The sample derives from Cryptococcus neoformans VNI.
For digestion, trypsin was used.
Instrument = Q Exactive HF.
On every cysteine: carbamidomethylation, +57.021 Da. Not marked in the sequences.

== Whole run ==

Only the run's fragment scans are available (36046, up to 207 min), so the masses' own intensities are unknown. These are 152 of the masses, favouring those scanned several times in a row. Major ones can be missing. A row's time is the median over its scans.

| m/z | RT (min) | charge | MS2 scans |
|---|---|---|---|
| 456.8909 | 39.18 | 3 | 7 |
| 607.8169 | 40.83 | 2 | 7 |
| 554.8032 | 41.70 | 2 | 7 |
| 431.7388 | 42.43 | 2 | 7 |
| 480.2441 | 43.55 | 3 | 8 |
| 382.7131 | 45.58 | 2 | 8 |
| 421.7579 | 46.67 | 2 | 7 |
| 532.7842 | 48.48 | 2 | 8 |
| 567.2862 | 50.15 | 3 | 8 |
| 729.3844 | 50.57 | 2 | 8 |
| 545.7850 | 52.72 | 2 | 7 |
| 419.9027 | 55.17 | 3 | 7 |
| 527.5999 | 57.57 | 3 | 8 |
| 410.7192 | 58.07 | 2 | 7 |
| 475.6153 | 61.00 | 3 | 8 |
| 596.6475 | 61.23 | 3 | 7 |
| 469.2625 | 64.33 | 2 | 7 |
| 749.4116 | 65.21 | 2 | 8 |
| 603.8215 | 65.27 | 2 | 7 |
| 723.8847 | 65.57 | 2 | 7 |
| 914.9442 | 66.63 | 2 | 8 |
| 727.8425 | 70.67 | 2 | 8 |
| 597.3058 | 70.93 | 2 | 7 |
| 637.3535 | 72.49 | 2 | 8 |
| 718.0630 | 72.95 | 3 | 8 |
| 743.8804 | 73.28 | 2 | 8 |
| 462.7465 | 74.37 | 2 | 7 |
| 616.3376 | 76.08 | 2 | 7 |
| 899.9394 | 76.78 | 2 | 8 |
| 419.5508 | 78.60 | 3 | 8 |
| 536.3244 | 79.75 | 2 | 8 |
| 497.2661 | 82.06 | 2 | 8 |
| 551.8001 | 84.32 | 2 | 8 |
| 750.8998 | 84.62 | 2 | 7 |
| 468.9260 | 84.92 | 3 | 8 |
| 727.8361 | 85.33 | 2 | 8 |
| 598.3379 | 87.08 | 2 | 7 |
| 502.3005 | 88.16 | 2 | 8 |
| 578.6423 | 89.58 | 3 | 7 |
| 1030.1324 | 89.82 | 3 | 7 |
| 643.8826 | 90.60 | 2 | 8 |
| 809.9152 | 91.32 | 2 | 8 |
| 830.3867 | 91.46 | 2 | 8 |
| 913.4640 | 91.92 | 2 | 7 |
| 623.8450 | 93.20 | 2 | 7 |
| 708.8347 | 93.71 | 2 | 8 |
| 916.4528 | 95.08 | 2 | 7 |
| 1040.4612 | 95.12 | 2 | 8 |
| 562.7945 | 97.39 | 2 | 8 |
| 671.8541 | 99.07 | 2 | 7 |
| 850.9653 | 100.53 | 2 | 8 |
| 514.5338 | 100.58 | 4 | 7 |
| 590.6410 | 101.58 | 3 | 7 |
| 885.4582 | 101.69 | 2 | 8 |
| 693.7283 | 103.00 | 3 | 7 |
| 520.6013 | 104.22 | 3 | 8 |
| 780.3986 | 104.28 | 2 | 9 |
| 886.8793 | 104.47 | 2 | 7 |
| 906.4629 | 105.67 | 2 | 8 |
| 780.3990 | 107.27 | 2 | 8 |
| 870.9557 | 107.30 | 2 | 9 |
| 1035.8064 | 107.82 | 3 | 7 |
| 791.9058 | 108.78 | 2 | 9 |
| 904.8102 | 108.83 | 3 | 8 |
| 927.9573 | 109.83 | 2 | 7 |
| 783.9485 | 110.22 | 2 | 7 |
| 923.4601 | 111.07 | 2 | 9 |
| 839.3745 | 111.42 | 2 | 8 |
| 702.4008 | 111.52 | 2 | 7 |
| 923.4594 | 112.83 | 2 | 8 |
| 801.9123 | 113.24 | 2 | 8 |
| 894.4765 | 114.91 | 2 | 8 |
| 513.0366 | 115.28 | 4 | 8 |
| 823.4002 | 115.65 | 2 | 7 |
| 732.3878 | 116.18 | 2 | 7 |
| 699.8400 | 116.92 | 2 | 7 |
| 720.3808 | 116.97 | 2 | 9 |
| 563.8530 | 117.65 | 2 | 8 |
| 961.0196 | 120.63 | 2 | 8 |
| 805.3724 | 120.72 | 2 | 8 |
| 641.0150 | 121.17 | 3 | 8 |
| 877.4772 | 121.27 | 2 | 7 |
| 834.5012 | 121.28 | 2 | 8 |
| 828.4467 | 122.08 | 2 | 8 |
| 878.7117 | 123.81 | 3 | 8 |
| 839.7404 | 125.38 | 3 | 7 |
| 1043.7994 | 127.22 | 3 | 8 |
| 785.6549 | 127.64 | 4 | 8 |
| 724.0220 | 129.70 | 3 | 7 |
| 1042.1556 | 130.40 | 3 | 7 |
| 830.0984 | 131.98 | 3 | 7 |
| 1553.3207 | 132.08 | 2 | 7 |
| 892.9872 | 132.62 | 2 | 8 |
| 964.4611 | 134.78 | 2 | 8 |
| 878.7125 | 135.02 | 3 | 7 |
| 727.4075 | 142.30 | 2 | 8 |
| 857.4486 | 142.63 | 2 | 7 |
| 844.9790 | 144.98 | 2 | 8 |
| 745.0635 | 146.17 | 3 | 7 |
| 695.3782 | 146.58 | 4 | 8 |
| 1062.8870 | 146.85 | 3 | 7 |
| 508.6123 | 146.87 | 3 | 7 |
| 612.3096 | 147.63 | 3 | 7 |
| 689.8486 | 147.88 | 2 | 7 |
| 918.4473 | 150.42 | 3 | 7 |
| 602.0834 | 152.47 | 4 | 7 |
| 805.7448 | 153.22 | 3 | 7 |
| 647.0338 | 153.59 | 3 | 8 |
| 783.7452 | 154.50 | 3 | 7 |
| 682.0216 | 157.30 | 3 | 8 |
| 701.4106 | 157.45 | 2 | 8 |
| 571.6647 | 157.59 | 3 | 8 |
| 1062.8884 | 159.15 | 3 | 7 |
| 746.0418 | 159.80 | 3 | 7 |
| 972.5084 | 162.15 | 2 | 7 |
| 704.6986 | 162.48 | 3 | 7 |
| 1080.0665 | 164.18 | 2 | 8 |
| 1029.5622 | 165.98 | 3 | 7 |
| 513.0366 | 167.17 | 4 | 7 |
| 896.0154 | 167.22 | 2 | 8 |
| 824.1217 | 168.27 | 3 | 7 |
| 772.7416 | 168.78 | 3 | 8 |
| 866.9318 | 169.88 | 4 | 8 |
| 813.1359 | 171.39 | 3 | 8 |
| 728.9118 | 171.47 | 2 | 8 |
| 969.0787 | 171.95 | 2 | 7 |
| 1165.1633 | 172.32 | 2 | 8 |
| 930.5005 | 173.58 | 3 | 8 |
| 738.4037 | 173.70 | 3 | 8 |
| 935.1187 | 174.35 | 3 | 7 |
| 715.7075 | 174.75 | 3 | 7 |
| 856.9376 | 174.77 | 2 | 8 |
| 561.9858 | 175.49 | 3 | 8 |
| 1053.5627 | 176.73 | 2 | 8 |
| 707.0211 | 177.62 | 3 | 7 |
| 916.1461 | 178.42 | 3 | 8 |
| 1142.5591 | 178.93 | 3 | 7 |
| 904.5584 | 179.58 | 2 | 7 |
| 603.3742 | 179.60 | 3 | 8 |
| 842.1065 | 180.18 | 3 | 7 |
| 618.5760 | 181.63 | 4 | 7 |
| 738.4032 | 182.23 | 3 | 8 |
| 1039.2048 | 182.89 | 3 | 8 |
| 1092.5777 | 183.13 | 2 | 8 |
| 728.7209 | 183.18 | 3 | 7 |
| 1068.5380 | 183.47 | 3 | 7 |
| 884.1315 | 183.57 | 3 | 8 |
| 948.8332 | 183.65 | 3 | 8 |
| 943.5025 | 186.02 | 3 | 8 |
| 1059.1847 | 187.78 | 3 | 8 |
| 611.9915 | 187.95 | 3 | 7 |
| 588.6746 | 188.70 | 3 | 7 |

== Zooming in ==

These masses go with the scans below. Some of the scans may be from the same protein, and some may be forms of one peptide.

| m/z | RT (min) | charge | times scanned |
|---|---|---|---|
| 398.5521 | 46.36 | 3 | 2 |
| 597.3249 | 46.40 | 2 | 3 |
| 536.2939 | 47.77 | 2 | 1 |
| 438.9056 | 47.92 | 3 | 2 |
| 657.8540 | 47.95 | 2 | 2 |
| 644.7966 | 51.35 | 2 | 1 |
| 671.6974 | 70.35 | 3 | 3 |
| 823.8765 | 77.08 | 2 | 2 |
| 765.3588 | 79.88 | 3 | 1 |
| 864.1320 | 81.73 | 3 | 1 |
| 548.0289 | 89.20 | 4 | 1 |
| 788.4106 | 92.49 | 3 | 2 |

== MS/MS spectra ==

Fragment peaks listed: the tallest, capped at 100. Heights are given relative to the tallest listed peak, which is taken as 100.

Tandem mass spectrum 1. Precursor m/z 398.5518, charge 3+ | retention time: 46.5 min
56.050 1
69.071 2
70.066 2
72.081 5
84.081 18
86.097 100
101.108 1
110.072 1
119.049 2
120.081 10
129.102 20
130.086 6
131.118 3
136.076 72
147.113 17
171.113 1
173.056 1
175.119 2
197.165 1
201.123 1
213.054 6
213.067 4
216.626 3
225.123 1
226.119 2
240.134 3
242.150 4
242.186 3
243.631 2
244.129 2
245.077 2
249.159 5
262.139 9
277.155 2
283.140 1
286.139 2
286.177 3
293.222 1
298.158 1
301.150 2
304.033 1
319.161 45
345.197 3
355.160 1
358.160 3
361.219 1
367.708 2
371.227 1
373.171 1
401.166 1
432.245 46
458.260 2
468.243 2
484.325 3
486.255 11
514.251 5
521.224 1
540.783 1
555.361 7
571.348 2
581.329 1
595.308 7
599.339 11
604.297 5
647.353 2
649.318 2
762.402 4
Potential peptides:
#1 IKEDLYLGDK (prob. 99%)
Fragment annotation: 86.097 L/I immonium, 136.076 Y immonium, 432.245 y4, 319.161 y3, 129.102 y1-H2O, 84.081 K-NH3 immonium, 147.113 y1, 599.339 b5, 486.255 b4, 262.139 y2, 595.308 y5, 130.086 y1-NH3, 249.159 int. LY-CO, 762.402 b6, 216.626 y4 2+, 358.160 int. EDL, 242.186 b2, 468.243 b4-H2O, 277.155 int. LY, 243.631 b4 2+, 286.139 int. LGD, 571.348 a5, 458.260 a4, 244.129 y2-H2O, 301.150 y3-H2O, 245.077 int. ED, 373.171 int. KED, 171.113 int. LG, 581.329 b5-H2O, 371.227 b3, 101.108 K immonium, 355.160 int. KED-H2O, 173.056 int. GD, 540.783 y9 2+, 298.158 y5 2+, 521.224 int. EDLY

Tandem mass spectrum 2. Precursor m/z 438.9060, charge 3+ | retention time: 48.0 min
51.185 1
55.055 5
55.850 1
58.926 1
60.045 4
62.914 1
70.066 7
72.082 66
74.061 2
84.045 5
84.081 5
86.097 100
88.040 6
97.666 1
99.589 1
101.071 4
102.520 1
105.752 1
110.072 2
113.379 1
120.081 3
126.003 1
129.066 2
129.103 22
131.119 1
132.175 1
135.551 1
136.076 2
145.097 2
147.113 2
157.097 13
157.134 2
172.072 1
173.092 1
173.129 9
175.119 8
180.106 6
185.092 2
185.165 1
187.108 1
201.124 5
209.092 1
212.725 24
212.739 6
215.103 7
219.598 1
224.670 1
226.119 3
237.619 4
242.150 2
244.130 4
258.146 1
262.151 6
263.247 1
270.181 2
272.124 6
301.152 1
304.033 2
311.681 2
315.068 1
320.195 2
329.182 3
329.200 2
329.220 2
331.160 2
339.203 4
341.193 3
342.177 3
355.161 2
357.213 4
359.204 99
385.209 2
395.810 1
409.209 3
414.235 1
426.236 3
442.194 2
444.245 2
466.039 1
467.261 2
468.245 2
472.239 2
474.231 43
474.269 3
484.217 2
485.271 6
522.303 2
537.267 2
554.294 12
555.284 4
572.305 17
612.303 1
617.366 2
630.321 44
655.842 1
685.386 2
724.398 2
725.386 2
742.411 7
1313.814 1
Potential peptides:
#1 DKLQSLGVDPSR (prob. 99%)
Fragment annotation: 86.097 L/I immonium, 359.204 y3, 72.082 V immonium, 630.321 y6, 474.231 y4, 129.103 int. GV-CO, 572.305 b5, 157.097 int. GV, 554.294 b5-H2O, 173.129 int. SL-CO, 175.119 y1, 742.411 b7, 70.066 P immonium, 215.103 int. VD, 88.040 a1, 272.124 int. GVD, 262.151 y2, 485.271 b4, 180.106 y3 2+, 84.081 K-NH3 immonium, 201.124 int. SL, 84.045 Q-NH3 immonium, 357.213 b3, 101.071 Q immonium, 244.130 b2, 237.619 y4 2+, 60.045 S immonium, 339.203 b3-H2O, 226.119 b2-H2O, 342.177 y3-NH3, 341.193 y3-H2O, 329.182 int. LQS, 385.209 int. LGVD, 725.386 b7-NH3, 468.245 b4-NH3, 185.092 int. PS, 467.261 b4-H2O, 242.150 int. LQ, 685.386 b6, 724.398 b7-H2O, 270.181 int. LGV, 329.220 a3, 187.108 int. VD-CO, 258.146 int. SLG

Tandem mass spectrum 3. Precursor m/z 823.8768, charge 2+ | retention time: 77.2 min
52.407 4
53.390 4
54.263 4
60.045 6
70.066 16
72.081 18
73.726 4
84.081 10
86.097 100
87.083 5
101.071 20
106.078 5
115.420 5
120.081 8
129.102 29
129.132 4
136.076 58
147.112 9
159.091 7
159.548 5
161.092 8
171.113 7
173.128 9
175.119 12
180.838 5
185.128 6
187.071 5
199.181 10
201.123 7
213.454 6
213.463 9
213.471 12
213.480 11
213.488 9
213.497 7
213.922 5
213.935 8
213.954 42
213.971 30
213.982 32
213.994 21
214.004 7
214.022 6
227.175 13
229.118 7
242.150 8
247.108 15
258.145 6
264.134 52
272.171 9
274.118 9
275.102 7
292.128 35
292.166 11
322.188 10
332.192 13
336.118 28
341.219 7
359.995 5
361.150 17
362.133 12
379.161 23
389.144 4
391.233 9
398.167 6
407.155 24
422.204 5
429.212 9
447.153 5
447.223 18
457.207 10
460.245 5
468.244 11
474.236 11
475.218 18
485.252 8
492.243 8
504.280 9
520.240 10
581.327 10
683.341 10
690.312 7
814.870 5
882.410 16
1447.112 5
Potential peptides:
#1 QYSLSDAPNGEYFR (prob. 99%)
Fragment annotation: 86.097 L/I immonium, 136.076 Y immonium, 264.134 a2, 292.128 b2, 379.161 b3, 101.071 a1, 475.218 b4-NH3, 361.150 b3-H2O, 70.066 P immonium, 882.410 y7, 362.133 b3-NH3, 175.119 y1, 474.236 b4-H2O, 322.188 y2, 173.128 int. SL-CO, 274.118 b2-H2O, 120.081 F immonium, 492.243 b4, 485.252 y3, 275.102 b2-NH3, 201.123 int. SL, 60.045 S immonium, 398.167 int. DAPN, 187.071 int. DA, 814.870 precursor-H2O 2+

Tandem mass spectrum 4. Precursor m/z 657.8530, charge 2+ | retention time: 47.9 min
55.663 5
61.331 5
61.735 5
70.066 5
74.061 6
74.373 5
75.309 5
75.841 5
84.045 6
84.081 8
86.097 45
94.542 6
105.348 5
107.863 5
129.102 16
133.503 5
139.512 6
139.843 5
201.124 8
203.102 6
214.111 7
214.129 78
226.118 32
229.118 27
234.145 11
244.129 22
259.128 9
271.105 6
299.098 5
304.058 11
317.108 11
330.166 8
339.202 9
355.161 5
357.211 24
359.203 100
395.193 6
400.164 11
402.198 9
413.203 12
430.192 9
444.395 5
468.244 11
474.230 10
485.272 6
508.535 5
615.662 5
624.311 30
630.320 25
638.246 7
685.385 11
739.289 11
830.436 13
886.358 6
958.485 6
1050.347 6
The same neutral mass as scan 2, at another charge and at about the same time. Recurring here: that scan's b2, b3, b4, b6, y3, y4 and y6.
Potential peptides:
#1 DKLQSLGVDPSR (prob. 99%)
Fragment annotation: 359.203 y3, 86.097 L/I immonium, 226.118 b2-H2O, 630.320 y6, 357.211 b3, 244.129 b2, 830.436 y8, 685.385 b6, 468.244 b4-NH3, 474.230 y4, 339.202 b3-H2O, 201.124 int. SL, 84.081 K-NH3 immonium, 84.045 Q-NH3 immonium, 485.272 b4, 70.066 P immonium
Likely interfering peptide: LDTTFTCDESK, charge 2, m/z 658.79; its peaks: 229.118 b2, 234.145 y2, 330.166 b3, 638.246 y5, 739.289 y6, 886.358 y7

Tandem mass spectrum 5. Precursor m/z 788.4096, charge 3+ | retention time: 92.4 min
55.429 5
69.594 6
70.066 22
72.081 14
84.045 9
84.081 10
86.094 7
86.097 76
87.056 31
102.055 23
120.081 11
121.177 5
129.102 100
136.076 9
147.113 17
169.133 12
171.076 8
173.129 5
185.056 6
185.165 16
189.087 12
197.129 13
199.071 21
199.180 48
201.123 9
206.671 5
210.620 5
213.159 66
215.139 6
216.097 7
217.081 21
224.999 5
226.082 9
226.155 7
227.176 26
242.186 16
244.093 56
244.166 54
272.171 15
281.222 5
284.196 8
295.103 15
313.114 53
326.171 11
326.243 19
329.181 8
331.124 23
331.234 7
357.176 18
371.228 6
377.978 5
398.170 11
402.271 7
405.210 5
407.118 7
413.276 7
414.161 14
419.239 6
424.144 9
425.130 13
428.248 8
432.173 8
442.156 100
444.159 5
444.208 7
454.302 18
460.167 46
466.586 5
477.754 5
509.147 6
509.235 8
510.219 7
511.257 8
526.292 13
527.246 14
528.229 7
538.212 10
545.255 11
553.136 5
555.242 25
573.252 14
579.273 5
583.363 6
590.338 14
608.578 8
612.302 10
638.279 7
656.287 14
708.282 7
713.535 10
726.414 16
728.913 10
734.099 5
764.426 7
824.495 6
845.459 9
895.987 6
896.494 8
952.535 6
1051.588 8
Potential peptides:
#1 ESNEITSFYLKPVEGSGAPLPK (prob. 99%)
Fragment annotation: 129.102 y1-H2O, 442.156 b4-H2O, 86.097 L/I immonium, 244.093 int. NE, 244.166 y2, 313.114 b3-H2O, 460.167 b4, 87.056 N immonium, 555.242 b5-H2O, 102.055 a1, 331.124 b3, 70.066 P immonium, 217.081 b2, 199.071 b2-H2O, 454.302 y4, 357.176 int. NEI, 147.113 y1, 242.186 int. LK, 726.414 y8, 72.081 V immonium, 590.338 y12 2+, 656.287 b6-H2O, 573.252 b5, 527.246 int. PVEGSG, 526.292 y11 2+, 197.129 int. PV, 169.133 int. PV-CO, 189.087 a2, 398.170 int. SFY, 545.255 a5, 326.171 int. PVE, 120.081 F immonium, 84.081 K-NH3 immonium, 84.045 E-H2O immonium, 136.076 Y immonium, 226.082 int. NE-H2O, 845.459 y16 2+, 511.257 int. SFYL, 896.494 y17 2+ isotope, 432.173 a4, 216.097 int. SGA, 444.208 int. SNEI, 226.155 y2-H2O, 215.139 int. IT, 895.987 y17 2+, 952.535 y18 2+
Likely interfering peptide: VLISGAGNVAQYAALK, charge 2, m/z 787.95; its peaks: 213.159 b2, 326.243 b3, 331.234 y3, 402.271 y4, 413.276 b4, 764.426 y7

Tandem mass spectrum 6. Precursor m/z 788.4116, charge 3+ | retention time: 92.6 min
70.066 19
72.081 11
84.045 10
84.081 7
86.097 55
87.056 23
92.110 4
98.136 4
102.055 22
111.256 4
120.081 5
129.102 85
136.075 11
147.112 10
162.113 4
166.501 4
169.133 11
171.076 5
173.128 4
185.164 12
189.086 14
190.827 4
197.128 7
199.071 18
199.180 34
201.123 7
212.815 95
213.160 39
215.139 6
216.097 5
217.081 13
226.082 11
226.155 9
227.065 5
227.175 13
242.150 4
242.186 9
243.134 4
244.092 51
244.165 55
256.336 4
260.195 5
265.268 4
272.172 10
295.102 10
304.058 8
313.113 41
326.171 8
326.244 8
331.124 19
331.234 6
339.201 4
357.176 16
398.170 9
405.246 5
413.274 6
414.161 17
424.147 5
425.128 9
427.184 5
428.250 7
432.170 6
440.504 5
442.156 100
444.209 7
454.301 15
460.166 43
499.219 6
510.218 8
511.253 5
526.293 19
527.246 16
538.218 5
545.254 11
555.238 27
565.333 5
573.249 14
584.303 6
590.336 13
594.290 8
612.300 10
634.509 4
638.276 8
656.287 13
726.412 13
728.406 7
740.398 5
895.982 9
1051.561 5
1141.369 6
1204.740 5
The same precursor as scan 5 and at about the same time. Shared peaks include that scan's b5, y1, y2, y4, y8, y11 2+, y12 2+ and y17 2+.
Potential peptides:
#1 ESNEITSFYLKPVEGSGAPLPK (prob. 99%)
Fragment annotation: 442.156 b4-H2O, 129.102 y1-H2O, 244.165 y2, 86.097 L/I immonium, 244.092 int. NE, 460.166 b4, 313.113 b3-H2O, 555.238 b5-H2O, 87.056 N immonium, 102.055 a1, 526.293 y11 2+, 70.066 P immonium, 331.124 b3, 199.071 b2-H2O, 527.246 int. PVEGSG, 357.176 int. NEI, 454.301 y4, 189.086 a2, 573.249 b5, 590.336 y12 2+, 656.287 b6-H2O, 217.081 b2, 726.412 y8, 136.075 Y immonium, 169.133 int. PV-CO, 72.081 V immonium, 226.082 int. NE-H2O, 545.254 a5, 147.112 y1, 84.045 E-H2O immonium, 242.186 int. LK, 398.170 int. SFY, 226.155 y2-H2O, 895.982 y17 2+, 326.171 int. PVE, 728.406 y14 2+, 197.128 int. PV, 444.209 int. SNEI, 84.081 K-NH3 immonium, 215.139 int. IT, 499.219 int. TSFY, 432.170 a4, 216.097 int. SGA, 405.246 int. YLK, 120.081 F immonium, 511.253 int. SFYL, 565.333 y6-NH3, 339.201 int. GAPL, 243.134 int. EI

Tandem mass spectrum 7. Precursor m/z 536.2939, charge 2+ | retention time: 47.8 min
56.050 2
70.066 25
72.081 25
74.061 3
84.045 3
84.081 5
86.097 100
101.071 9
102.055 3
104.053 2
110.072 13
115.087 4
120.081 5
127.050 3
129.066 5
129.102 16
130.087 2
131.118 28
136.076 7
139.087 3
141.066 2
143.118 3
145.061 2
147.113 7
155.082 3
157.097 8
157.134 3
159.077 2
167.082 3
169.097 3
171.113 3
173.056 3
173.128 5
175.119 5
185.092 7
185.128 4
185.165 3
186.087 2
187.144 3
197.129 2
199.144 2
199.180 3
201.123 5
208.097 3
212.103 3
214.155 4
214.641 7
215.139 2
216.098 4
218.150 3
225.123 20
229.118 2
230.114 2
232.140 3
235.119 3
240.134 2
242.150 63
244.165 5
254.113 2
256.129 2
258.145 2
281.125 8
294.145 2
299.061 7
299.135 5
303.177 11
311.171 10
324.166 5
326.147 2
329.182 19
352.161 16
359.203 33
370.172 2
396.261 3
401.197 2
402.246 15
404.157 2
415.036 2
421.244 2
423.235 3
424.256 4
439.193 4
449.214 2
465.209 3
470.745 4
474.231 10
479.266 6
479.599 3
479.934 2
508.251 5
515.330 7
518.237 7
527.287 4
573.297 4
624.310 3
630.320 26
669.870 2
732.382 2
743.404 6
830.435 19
Against scan 4, the neutral mass is about 243.12 Da lighter. Recurring here: that scan's y3, y4, y6 and y8. Moved by the same mass: that scan's b4 to 242.150 (b2 here).
Potential peptides:
#1 LQSLGVDPSR (prob. 99%)
Fragment annotation: 86.097 L/I immonium, 242.150 b2, 359.203 y3, 630.320 y6, 72.081 V immonium, 70.066 P immonium, 225.123 b2-NH3, 830.435 y8, 329.182 b3, 129.102 int. GV-CO, 474.231 y4, 311.171 b3-H2O, 101.071 Q immonium, 157.097 int. GV, 185.092 int. PS, 743.404 y7, 201.123 int. SL, 173.128 int. SL-CO, 175.119 y1, 214.155 a2, 573.297 y5, 470.745 y9-H2O 2+, 424.256 b4-H2O, 216.098 int. QS, 527.287 precursor-H2O 2+, 143.118 int. LG-CO, 84.045 Q-NH3 immonium, 171.113 int. LG, 167.082 int. PS-H2O, 258.145 int. SLG, 240.134 int. SLG-H2O

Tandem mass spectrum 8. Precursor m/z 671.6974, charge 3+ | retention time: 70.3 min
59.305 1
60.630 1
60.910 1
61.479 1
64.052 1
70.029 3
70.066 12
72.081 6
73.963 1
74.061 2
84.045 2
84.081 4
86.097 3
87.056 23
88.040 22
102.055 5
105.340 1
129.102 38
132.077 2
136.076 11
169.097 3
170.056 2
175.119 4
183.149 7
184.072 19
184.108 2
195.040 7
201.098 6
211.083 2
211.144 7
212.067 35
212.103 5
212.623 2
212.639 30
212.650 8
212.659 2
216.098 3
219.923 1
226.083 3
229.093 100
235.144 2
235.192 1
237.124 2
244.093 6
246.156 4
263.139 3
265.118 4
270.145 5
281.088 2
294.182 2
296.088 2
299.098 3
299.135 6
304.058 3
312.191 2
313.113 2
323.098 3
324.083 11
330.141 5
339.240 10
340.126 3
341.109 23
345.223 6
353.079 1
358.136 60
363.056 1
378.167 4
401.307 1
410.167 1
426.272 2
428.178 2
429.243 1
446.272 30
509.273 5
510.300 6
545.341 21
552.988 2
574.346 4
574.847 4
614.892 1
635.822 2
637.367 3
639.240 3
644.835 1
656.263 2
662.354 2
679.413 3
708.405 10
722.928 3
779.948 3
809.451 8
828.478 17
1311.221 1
Potential peptides:
#1 NNEPNSPIKPITYVTVAR (prob. 99%)
Fragment annotation: 229.093 b2, 358.136 b3, 212.067 b2-NH3, 446.272 y4, 87.056 a1, 341.109 b3-NH3, 545.341 y5, 828.478 y15 2+, 70.066 P immonium, 136.076 Y immonium, 339.240 int. PIK, 708.405 y6, 809.451 y7, 183.149 int. PI-CO, 211.144 int. PI, 201.098 a2, 72.081 V immonium, 299.135 int. PNS, 510.300 y9 2+, 244.093 int. NE, 345.223 y3, 509.273 int. PNSPI, 330.141 a3, 102.055 E immonium, 212.103 int. PN, 175.119 y1, 246.156 y2, 265.118 int. TY, 574.847 y10 2+ isotope, 84.081 K-NH3 immonium, 574.346 y10 2+, 86.097 L/I immonium, 679.413 y12 2+, 263.139 int. YV, 340.126 b3-H2O, 639.240 b6-NH3, 637.367 int. PNSPIK, 722.928 y13 2+, 226.083 int. NE-H2O, 779.948 y14 2+, 216.098 int. NE-CO, 237.124 int. TY-CO, 312.191 int. PIT, 294.182 int. PIT-H2O, 235.144 int. YV-CO, 184.108 int. PN-CO, 656.263 b6, 74.061 T immonium, 84.045 E-H2O immonium, 426.272 int. SPIK, 211.083 b2-H2O, 428.178 int. EPNS, 429.243 y4-NH3, 644.835 b12-NH3 2+

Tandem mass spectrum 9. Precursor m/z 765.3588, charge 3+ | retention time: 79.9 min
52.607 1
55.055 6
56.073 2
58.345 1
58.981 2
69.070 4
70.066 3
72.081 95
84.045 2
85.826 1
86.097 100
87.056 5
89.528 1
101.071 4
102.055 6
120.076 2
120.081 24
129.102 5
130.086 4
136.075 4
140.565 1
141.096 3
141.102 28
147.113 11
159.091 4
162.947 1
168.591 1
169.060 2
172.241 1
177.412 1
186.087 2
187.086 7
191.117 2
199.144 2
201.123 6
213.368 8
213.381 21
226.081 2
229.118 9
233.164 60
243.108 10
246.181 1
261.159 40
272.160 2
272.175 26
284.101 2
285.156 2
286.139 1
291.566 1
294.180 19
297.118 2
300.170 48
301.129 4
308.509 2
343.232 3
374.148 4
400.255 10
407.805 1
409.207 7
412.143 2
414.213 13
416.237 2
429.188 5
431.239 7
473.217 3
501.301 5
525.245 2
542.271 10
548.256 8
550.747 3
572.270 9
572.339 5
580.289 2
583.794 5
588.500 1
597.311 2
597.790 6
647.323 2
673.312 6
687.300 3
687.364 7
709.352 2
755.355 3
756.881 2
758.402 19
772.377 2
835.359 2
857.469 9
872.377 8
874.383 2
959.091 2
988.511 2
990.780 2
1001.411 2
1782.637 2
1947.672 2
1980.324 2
Potential peptides:
#1 IFYSRPTDDVVEGQDYDFK (prob. 99%)
Fragment annotation: 86.097 L/I immonium, 72.081 V immonium, 233.164 a2, 261.159 b2, 120.081 F immonium, 294.180 y2, 147.113 y1, 229.118 int. VE, 572.270 y4, 548.256 b9 2+, 872.377 y7, 409.207 y3, 102.055 E immonium, 201.123 int. VE-CO, 597.790 b10 2+, 129.102 y1-H2O, 136.075 Y immonium, 101.071 Q immonium, 130.086 y1-NH3, 70.066 P immonium, 550.747 y9 2+, 687.300 y5, 199.144 int. VV, 186.087 int. GQ, 84.045 E-H2O immonium, 647.323 b11 2+, 1001.411 y8, 286.139 int. VEG
Likely interfering peptide: IWNQMVADATGPVK, charge 2, m/z 765.39; its peaks: 246.181 y2, 300.170 b2, 343.232 y3, 400.255 y4, 414.213 b3, 501.301 y5, 542.271 b4, 572.339 y6, 673.312 b5, 687.364 y7, 758.402 y8, 772.377 b6, 857.469 y9, 988.511 y10

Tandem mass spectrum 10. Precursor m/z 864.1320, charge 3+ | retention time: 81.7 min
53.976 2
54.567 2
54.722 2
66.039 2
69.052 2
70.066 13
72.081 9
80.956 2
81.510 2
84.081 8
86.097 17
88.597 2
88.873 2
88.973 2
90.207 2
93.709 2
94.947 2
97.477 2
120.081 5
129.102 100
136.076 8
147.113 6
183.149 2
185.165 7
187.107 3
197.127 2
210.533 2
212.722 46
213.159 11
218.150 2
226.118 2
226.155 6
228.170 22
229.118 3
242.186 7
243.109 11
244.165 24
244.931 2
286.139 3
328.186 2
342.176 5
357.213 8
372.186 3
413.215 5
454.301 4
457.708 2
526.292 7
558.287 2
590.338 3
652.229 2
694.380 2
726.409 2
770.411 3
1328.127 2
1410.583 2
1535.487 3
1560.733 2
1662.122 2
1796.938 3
Relative to scan 6, the neutral mass is about 227.16 Da heavier. Recurring here: that scan's y1, y2, y4, y8, y11 2+ and y12 2+. Moved by the same mass: scan 6's b3 to 558.287 (b5 here).
Potential peptides:
#1 VKESNEITSFYLKPVEGSGAPLPK (prob. 90%)
Fragment annotation: 129.102 y1-H2O, 244.165 y2, 228.170 b2, 86.097 L/I immonium, 70.066 P immonium, 72.081 V immonium, 84.081 K-NH3 immonium, 136.076 Y immonium, 357.213 b3, 526.292 y11 2+, 147.113 y1, 226.155 y2-H2O, 120.081 F immonium, 454.301 y4, 286.139 int. VEG, 590.338 y12 2+, 770.411 b13 2+, 726.409 y8, 558.287 b5, 226.118 int. GAP

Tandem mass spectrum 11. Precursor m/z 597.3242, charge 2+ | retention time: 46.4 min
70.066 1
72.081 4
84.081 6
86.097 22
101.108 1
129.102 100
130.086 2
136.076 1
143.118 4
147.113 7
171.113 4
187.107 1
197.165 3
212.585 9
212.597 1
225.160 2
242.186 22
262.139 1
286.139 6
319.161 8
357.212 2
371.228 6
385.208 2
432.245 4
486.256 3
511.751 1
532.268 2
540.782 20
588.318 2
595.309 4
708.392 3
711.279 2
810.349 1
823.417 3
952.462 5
Same neutral mass as scan 1, in a different charge state and at about the same time. The peaks in common include scan 1's b3, b4, y1, y2, y3, y4, y5 and y9 2+.
Potential peptides:
#1 IKEDLYLGDK (prob. 99%)
Fragment annotation: 129.102 y1-H2O, 86.097 L/I immonium, 242.186 b2, 540.782 y9 2+, 319.161 y3, 147.113 y1, 371.228 b3, 84.081 K-NH3 immonium, 952.462 y8, 595.309 y5, 432.245 y4, 486.256 b4, 708.392 y6, 823.417 y7, 225.160 b2-NH3, 588.318 precursor-H2O 2+, 130.086 y1-NH3, 532.268 y9-NH3 2+, 136.076 Y immonium, 262.139 y2, 101.108 K immonium
Likely interfering peptide: GIDVVACEM(+15.99)GK, charge 2, m/z 597.78; its peaks: 171.113 b2, 286.139 b3, 385.208 b4, 711.279 y6, 810.349 y7

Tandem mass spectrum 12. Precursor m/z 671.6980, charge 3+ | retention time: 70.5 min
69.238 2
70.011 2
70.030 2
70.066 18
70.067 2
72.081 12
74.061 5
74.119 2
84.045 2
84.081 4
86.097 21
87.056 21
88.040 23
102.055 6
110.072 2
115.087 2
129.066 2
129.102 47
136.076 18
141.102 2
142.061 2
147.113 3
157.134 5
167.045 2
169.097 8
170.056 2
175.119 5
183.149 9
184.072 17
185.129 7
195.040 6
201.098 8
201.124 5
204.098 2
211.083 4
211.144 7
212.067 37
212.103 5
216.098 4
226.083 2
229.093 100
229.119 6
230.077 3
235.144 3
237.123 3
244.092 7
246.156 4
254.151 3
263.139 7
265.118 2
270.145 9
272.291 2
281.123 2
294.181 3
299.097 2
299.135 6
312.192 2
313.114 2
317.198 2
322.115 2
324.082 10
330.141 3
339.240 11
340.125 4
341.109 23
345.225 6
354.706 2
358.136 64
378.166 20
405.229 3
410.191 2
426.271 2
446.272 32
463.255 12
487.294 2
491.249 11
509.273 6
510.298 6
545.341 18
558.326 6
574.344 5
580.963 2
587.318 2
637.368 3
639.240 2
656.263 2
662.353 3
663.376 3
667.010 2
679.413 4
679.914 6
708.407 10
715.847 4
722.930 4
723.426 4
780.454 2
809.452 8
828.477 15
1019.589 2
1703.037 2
The same precursor as scan 8 and at about the same time. Shared peaks include that scan's y5, y6, y7, y9 2+, y10 2+, y12 2+, y13 2+ and y15 2+.
Potential peptides:
#1 NNEPNSPIKPITYVTVAR (prob. 99%)
Fragment annotation: 229.093 b2, 358.136 b3, 212.067 b2-NH3, 446.272 y4, 341.109 b3-NH3, 87.056 a1, 86.097 L/I immonium, 136.076 Y immonium, 70.066 P immonium, 545.341 y5, 828.477 y15 2+, 463.255 int. YVTV, 72.081 V immonium, 339.240 int. PIK, 708.407 y6, 183.149 int. PI-CO, 201.098 a2, 809.452 y7, 244.092 int. NE, 211.144 int. PI, 263.139 int. YV, 510.298 y9 2+, 299.135 int. PNS, 345.225 y3, 509.273 int. PNSPI, 102.055 E immonium, 679.914 y12 2+ isotope, 201.124 int. VT, 212.103 int. PN, 175.119 y1, 574.344 y10 2+, 74.061 T immonium, 723.426 y13 2+ isotope, 84.081 K-NH3 immonium, 246.156 y2, 216.098 int. NE-CO, 211.083 b2-H2O, 340.125 b3-H2O, 722.930 y13 2+, 679.413 y12 2+, 330.141 a3, 235.144 int. YV-CO, 637.368 int. PNSPIK, 237.123 int. TY-CO, 294.181 int. PIT-H2O, 405.229 y7 2+, 1019.589 y9, 656.263 b6, 226.083 int. NE-H2O, 265.118 int. TY, 84.045 E-H2O immonium, 426.271 int. SPIK, 312.192 int. PIT, 639.240 b6-NH3, 354.706 y6 2+, 281.123 int. PNS-H2O

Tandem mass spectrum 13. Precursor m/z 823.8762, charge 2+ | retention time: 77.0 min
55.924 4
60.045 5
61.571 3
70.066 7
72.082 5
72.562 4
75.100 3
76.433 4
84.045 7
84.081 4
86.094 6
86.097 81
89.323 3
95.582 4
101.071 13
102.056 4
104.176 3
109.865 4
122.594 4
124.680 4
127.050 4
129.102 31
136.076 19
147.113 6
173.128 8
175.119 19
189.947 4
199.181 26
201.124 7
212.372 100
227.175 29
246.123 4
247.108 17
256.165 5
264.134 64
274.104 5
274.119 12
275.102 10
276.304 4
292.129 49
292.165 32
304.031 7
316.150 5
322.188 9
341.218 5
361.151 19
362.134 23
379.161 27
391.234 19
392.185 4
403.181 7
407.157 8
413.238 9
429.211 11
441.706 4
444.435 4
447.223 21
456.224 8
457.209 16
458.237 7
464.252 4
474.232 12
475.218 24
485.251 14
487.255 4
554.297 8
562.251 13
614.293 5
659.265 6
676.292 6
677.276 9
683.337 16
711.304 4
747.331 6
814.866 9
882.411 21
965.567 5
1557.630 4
The same precursor as scan 3 and at about the same time. The peaks in common include that scan's b2, b3, y1, y2, y3 and y7.
Potential peptides:
#1 QYSLSDAPNGEYFR (prob. 99%)
Fragment annotation: 86.097 L/I immonium, 264.134 a2, 292.129 b2, 379.161 b3, 475.218 b4-NH3, 362.134 b3-NH3, 882.411 y7, 361.151 b3-H2O, 136.076 Y immonium, 175.119 y1, 485.251 y3, 101.071 a1, 562.251 b5-NH3, 474.232 b4-H2O, 274.119 b2-H2O, 275.102 b2-NH3, 677.276 b6-NH3, 814.866 precursor-H2O 2+, 322.188 y2, 173.128 int. SL-CO, 403.181 int. SLSD, 70.066 P immonium, 84.045 E-H2O immonium, 201.124 int. SL, 676.292 b6-H2O, 747.331 b7-H2O, 614.293 y4, 274.104 int. SDA, 316.150 int. LSD, 60.045 S immonium, 441.706 y7 2+, 102.056 E immonium
Likely interfering peptide: YKVYEPVLVVGPER, charge 2, m/z 824.46; its peaks: 292.165 b2, 391.234 b3, 458.237 y4, 554.297 b4, 683.337 b5

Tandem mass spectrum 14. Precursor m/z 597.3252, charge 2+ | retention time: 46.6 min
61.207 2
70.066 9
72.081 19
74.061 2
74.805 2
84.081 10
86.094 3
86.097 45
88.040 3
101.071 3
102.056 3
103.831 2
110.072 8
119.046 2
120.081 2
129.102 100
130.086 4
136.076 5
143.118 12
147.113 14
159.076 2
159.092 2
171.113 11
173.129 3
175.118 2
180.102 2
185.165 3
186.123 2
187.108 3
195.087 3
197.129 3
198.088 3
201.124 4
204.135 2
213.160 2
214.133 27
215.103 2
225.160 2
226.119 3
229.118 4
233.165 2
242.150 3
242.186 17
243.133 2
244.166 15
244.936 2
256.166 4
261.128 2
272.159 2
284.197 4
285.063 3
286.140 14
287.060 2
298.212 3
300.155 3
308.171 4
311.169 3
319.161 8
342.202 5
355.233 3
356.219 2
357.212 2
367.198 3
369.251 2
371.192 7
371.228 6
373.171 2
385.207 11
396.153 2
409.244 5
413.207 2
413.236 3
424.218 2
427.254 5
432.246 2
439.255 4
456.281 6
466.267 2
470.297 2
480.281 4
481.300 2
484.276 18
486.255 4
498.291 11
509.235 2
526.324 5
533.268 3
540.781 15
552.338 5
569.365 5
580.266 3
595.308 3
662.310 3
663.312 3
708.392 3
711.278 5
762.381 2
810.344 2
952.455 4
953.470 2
Same precursor as scan 11 and at about the same time. The peaks in common include that scan's b4, y1, y3, y4, y5, y6, y8 and y9 2+.
Potential peptides:
#1 IKEDLYLGDK (prob. 99%)
Fragment annotation: 129.102 y1-H2O, 86.097 L/I immonium, 242.186 b2, 540.781 y9 2+, 147.113 y1, 84.081 K-NH3 immonium, 319.161 y3, 371.228 b3, 136.076 Y immonium, 952.455 y8, 486.255 b4, 130.086 y1-NH3, 595.308 y5, 708.392 y6, 102.056 E immonium, 88.040 D immonium, 432.246 y4, 225.160 b2-NH3, 373.171 int. KED
Likely interfering peptide: GIDVVACEM(+15.99)GK, charge 2, m/z 597.78; its peaks: 171.113 b2, 204.135 y2, 286.140 b3, 385.207 b4, 484.276 b5, 711.278 y6, 810.344 y7

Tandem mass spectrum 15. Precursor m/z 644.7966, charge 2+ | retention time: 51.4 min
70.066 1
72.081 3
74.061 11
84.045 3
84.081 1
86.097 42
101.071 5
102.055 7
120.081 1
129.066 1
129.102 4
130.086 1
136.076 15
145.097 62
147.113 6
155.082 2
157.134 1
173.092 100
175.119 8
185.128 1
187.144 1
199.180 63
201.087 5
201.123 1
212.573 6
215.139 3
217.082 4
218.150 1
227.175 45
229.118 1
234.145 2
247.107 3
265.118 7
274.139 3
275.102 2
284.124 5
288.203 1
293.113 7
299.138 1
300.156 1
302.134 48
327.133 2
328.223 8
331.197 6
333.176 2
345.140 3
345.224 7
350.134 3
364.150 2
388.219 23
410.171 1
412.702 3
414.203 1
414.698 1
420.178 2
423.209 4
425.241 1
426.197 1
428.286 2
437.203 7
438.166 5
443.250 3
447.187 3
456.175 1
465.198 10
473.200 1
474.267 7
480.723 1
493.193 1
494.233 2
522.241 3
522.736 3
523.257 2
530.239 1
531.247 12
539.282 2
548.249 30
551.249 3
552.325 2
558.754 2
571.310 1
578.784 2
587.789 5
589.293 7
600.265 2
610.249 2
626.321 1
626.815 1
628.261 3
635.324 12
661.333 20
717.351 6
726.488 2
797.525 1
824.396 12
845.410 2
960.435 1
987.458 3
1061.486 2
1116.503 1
Potential peptides:
#1 TAEYYICGPSK (prob. 99%)
Fragment annotation: 173.092 b2, 145.097 a2, 302.134 b3, 86.097 L/I immonium, 548.249 y5, 388.219 y4, 661.333 y6, 136.076 Y immonium, 824.396 y7, 74.061 a1, 465.198 b4, 102.055 E immonium, 265.118 int. EY-CO, 293.113 int. EY, 437.203 a4, 147.113 y1, 331.197 y3, 201.087 int. AE, 284.124 b3-H2O, 438.166 int. EYY-H2O, 129.102 y1-H2O, 628.261 b5, 987.458 y8, 447.187 b4-H2O, 412.702 y7 2+, 274.139 a3, 84.045 E-H2O immonium, 327.133 int. YY, 155.082 b2-H2O, 364.150 int. AEY, 600.265 a5, 610.249 b5-H2O, 275.102 int. EY-H2O, 558.754 y9 2+, 494.233 y8 2+, 234.145 y2, 530.239 y5-H2O, 456.175 int. EYY, 130.086 y1-NH3, 1116.503 y9, 70.066 P immonium, 84.081 K-NH3 immonium, 299.138 int. YY-CO
Likely interfering peptide: LLTDQQDEGLR, charge 2, m/z 644.33; its peaks: 175.119 y1, 227.175 b2, 288.203 y2, 328.223 b3, 345.224 y3, 443.250 b4, 474.267 y4, 571.310 b5, 589.293 y5, 717.351 y6, 845.410 y7, 960.435 y8, 1061.486 y9

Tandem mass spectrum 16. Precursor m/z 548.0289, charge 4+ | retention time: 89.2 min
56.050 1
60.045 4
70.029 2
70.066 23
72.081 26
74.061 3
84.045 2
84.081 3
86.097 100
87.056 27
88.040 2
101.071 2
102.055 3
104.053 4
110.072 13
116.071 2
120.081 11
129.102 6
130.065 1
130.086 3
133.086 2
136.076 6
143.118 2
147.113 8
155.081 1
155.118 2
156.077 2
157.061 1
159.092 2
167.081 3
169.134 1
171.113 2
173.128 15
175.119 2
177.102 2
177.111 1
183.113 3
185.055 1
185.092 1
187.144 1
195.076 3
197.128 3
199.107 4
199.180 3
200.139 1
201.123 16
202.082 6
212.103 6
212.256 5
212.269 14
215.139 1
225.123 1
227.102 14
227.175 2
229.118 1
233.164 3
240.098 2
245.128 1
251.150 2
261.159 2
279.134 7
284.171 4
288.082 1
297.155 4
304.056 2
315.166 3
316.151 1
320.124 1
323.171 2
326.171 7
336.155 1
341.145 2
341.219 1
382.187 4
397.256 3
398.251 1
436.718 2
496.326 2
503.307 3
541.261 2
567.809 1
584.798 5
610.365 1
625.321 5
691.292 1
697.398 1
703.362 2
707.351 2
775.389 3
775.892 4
Potential peptides:
#1 LSNPEVPFHPGWMSNVLHK (prob. 99%)
Fragment annotation: 86.097 L/I immonium, 87.056 N immonium, 72.081 V immonium, 70.066 P immonium, 201.123 b2, 173.128 a2, 227.102 int. PE, 110.072 H immonium, 120.081 F immonium, 147.113 y1, 326.171 int. PEV, 129.102 y1-H2O, 212.103 int. NP, 202.082 int. SN, 584.798 y10 2+, 382.187 int. PFH, 60.045 S immonium, 297.155 b3-H2O, 284.171 y2, 775.892 y13 2+ isotope, 199.107 int. PE-CO, 104.053 M immonium, 397.256 y3, 84.081 K-NH3 immonium, 102.055 E immonium, 183.113 b2-H2O, 130.086 y1-NH3, 197.128 int. VP, 74.061 y1 2+, 315.166 b3, 775.389 y13 2+, 159.092 W immonium, 251.150 int. LH, 84.045 E-H2O immonium, 707.351 int. PEVPFH, 341.145 int. NPE, 541.261 b5, 496.326 y4, 610.365 y5, 169.134 int. VP-CO, 697.398 y6, 155.081 int. PG, 229.118 int. EV, 245.128 int. PF

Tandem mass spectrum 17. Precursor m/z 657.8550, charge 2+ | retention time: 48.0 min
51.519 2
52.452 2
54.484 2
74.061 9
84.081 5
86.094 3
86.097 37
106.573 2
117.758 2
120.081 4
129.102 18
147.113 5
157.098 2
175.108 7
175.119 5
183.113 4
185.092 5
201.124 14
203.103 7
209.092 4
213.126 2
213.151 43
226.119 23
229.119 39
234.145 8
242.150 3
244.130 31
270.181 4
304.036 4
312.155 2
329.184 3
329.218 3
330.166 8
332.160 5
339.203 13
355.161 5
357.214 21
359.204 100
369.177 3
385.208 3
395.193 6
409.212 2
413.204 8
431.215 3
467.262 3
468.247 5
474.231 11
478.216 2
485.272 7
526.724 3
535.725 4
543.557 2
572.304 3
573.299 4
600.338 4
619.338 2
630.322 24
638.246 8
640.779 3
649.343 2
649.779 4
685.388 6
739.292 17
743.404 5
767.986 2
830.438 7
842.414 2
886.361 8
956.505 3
Same neutral mass as scan 2, in a different charge state and at about the same time. The peaks in common include that scan's b3, b4, b5, b6, y1, y3, y4 and y6.
Potential peptides:
#1 DKLQSLGVDPSR (prob. 99%)
Fragment annotation: 359.204 y3, 86.097 L/I immonium, 244.130 b2, 630.322 y6, 226.119 b2-H2O, 357.214 b3, 129.102 int. GV-CO, 201.124 int. SL, 339.203 b3-H2O, 474.231 y4, 485.272 b4, 830.438 y8, 685.388 b6, 84.081 K-NH3 immonium, 743.404 y7, 185.092 int. PS, 468.247 b4-NH3, 175.119 y1, 600.338 y11 2+, 270.181 int. LGV, 183.113 int. SL-H2O, 573.299 y5, 572.304 b5, 956.505 b9, 467.262 b4-H2O, 369.177 int. GVDP, 329.218 a3, 242.150 int. LQ, 385.208 int. LGVD, 329.184 int. LQS, 157.098 int. GV, 649.343 precursor-NH3 2+, 312.155 int. VDP
Likely interfering peptide: LDTTFTCDESK, charge 2, m/z 658.79; its peaks: 147.113 y1, 229.119 b2, 234.145 y2, 330.166 b3, 431.215 b4, 478.216 y4, 638.246 y5, 739.292 y6, 886.361 y7

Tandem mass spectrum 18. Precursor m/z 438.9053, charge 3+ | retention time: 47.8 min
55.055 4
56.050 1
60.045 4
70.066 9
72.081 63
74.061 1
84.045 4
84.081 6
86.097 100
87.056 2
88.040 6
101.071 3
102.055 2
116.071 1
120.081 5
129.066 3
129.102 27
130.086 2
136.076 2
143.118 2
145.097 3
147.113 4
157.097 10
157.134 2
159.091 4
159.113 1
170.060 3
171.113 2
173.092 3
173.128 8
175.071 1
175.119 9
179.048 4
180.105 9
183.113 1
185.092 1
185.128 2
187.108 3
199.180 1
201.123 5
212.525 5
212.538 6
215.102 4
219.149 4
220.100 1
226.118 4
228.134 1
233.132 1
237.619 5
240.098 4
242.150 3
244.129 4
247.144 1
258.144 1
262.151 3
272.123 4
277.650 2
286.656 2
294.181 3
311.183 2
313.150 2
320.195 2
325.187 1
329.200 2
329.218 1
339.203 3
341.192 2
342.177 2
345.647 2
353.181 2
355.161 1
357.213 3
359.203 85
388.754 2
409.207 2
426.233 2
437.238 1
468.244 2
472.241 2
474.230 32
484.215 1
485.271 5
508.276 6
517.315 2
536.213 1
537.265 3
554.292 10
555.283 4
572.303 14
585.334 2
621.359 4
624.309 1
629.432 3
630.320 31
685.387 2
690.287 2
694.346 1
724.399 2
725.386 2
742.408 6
Same neutral mass as scan 17, at another charge and at about the same time. Shared peaks include that scan's b3, b4, b5, b6, y1, y3, y4 and y6.
Potential peptides:
#1 DKLQSLGVDPSR (prob. 99%)
Fragment annotation: 86.097 L/I immonium, 359.203 y3, 72.081 V immonium, 474.230 y4, 630.320 y6, 129.102 int. GV-CO, 572.303 b5, 157.097 int. GV, 554.292 b5-H2O, 180.105 y3 2+, 70.066 P immonium, 175.119 y1, 173.128 int. SL-CO, 742.408 b7, 88.040 a1, 84.081 K-NH3 immonium, 485.271 b4, 201.123 int. SL, 237.619 y4 2+, 272.123 int. GVD, 60.045 S immonium, 84.045 Q-NH3 immonium, 215.102 int. VD, 244.129 b2, 226.118 b2-H2O, 357.213 b3, 262.151 y2, 339.203 b3-H2O, 101.071 Q immonium, 242.150 int. LQ, 187.108 int. VD-CO, 341.192 y3-H2O, 468.244 b4-NH3, 724.399 b7-H2O, 342.177 y3-NH3, 143.118 int. LG-CO, 725.386 b7-NH3, 286.656 b5 2+, 277.650 b5-H2O 2+, 171.113 int. LG, 685.387 b6, 185.092 int. PS, 258.144 int. SLG, 329.218 a3, 183.113 int. SL-H2O

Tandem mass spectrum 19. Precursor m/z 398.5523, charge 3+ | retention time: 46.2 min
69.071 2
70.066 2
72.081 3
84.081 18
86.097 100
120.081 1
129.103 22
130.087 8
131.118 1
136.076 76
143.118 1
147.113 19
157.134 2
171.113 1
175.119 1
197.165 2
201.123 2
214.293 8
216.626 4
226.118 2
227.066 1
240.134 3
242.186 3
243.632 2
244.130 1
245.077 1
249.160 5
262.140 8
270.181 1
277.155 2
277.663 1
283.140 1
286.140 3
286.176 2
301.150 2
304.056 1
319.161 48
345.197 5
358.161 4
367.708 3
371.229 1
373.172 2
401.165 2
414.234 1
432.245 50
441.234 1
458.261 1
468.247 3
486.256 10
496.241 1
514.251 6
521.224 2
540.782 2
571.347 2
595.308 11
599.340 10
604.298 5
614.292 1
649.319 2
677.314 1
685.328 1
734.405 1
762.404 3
Same neutral mass as scan 14, in a different charge state and at about the same time. Shared peaks include that scan's b2, b3, b4, y1, y3, y4, y5 and y9 2+.
Potential peptides:
#1 IKEDLYLGDK (prob. 99%)
Fragment annotation: 86.097 L/I immonium, 136.076 Y immonium, 432.245 y4, 319.161 y3, 129.103 y1-H2O, 147.113 y1, 84.081 K-NH3 immonium, 595.308 y5, 599.340 b5, 486.256 b4, 262.140 y2, 130.087 y1-NH3, 249.160 int. LY-CO, 358.161 int. EDL, 216.626 y4 2+, 762.404 b6, 286.140 int. LGD, 468.247 b4-H2O, 242.186 b2, 277.155 int. LY, 301.150 y3-H2O, 571.347 a5, 243.632 b4 2+, 373.172 int. KED, 540.782 y9 2+, 521.224 int. EDLY, 227.066 int. ED-H2O, 458.261 a4, 244.130 y2-H2O, 171.113 int. LG, 414.234 y4-H2O, 371.229 b3, 245.077 int. ED, 143.118 int. LG-CO, 734.405 a6

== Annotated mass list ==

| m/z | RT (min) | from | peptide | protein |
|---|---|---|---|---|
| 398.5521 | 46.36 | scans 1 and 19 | IKEDLYLGDK | nitric oxide dioxygenase (J9VW78) |
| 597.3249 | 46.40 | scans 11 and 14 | IKEDLYLGDK | nitric oxide dioxygenase (J9VW78) |
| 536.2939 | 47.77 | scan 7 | LQSLGVDPSR | nitric oxide dioxygenase (J9VW78) |
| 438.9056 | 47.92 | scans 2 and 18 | DKLQSLGVDPSR | nitric oxide dioxygenase (J9VW78) |
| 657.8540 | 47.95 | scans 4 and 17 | DKLQSLGVDPSR | nitric oxide dioxygenase (J9VW78) |
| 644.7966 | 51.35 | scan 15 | TAEYYICGPSK | nitric oxide dioxygenase (J9VW78) |
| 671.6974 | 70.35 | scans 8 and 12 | NNEPNSPIKPITYVTVAR | nitric oxide dioxygenase (J9VW78) |
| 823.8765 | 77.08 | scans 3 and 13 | QYSLSDAPNGEYFR | nitric oxide dioxygenase (J9VW78) |
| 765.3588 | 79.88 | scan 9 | IFYSRPTDDVVEGQDYDFK | nitric oxide dioxygenase (J9VW78) |
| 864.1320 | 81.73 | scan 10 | VKESNEITSFYLKPVEGSGAPLPK | nitric oxide dioxygenase (J9VW78) |
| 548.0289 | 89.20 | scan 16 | LSNPEVPFHPGWMSNVLHK | nitric oxide dioxygenase (J9VW78) |
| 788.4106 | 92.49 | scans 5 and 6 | ESNEITSFYLKPVEGSGAPLPK | nitric oxide dioxygenase (J9VW78) |

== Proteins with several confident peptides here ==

- Scans 1, 2, 3, 4, 5, 6, 7, 8, 9, 10, 11, 12, 13, 14, 15, 16, 17, 18 and 19: 10 peptides of nitric oxide dioxygenase (CNAG_01464, J9VW78). These scans cover residues 241-264, 287-300, 314-332, 385-402, 427-445, 453-473 and 480-491 of its 504 residues.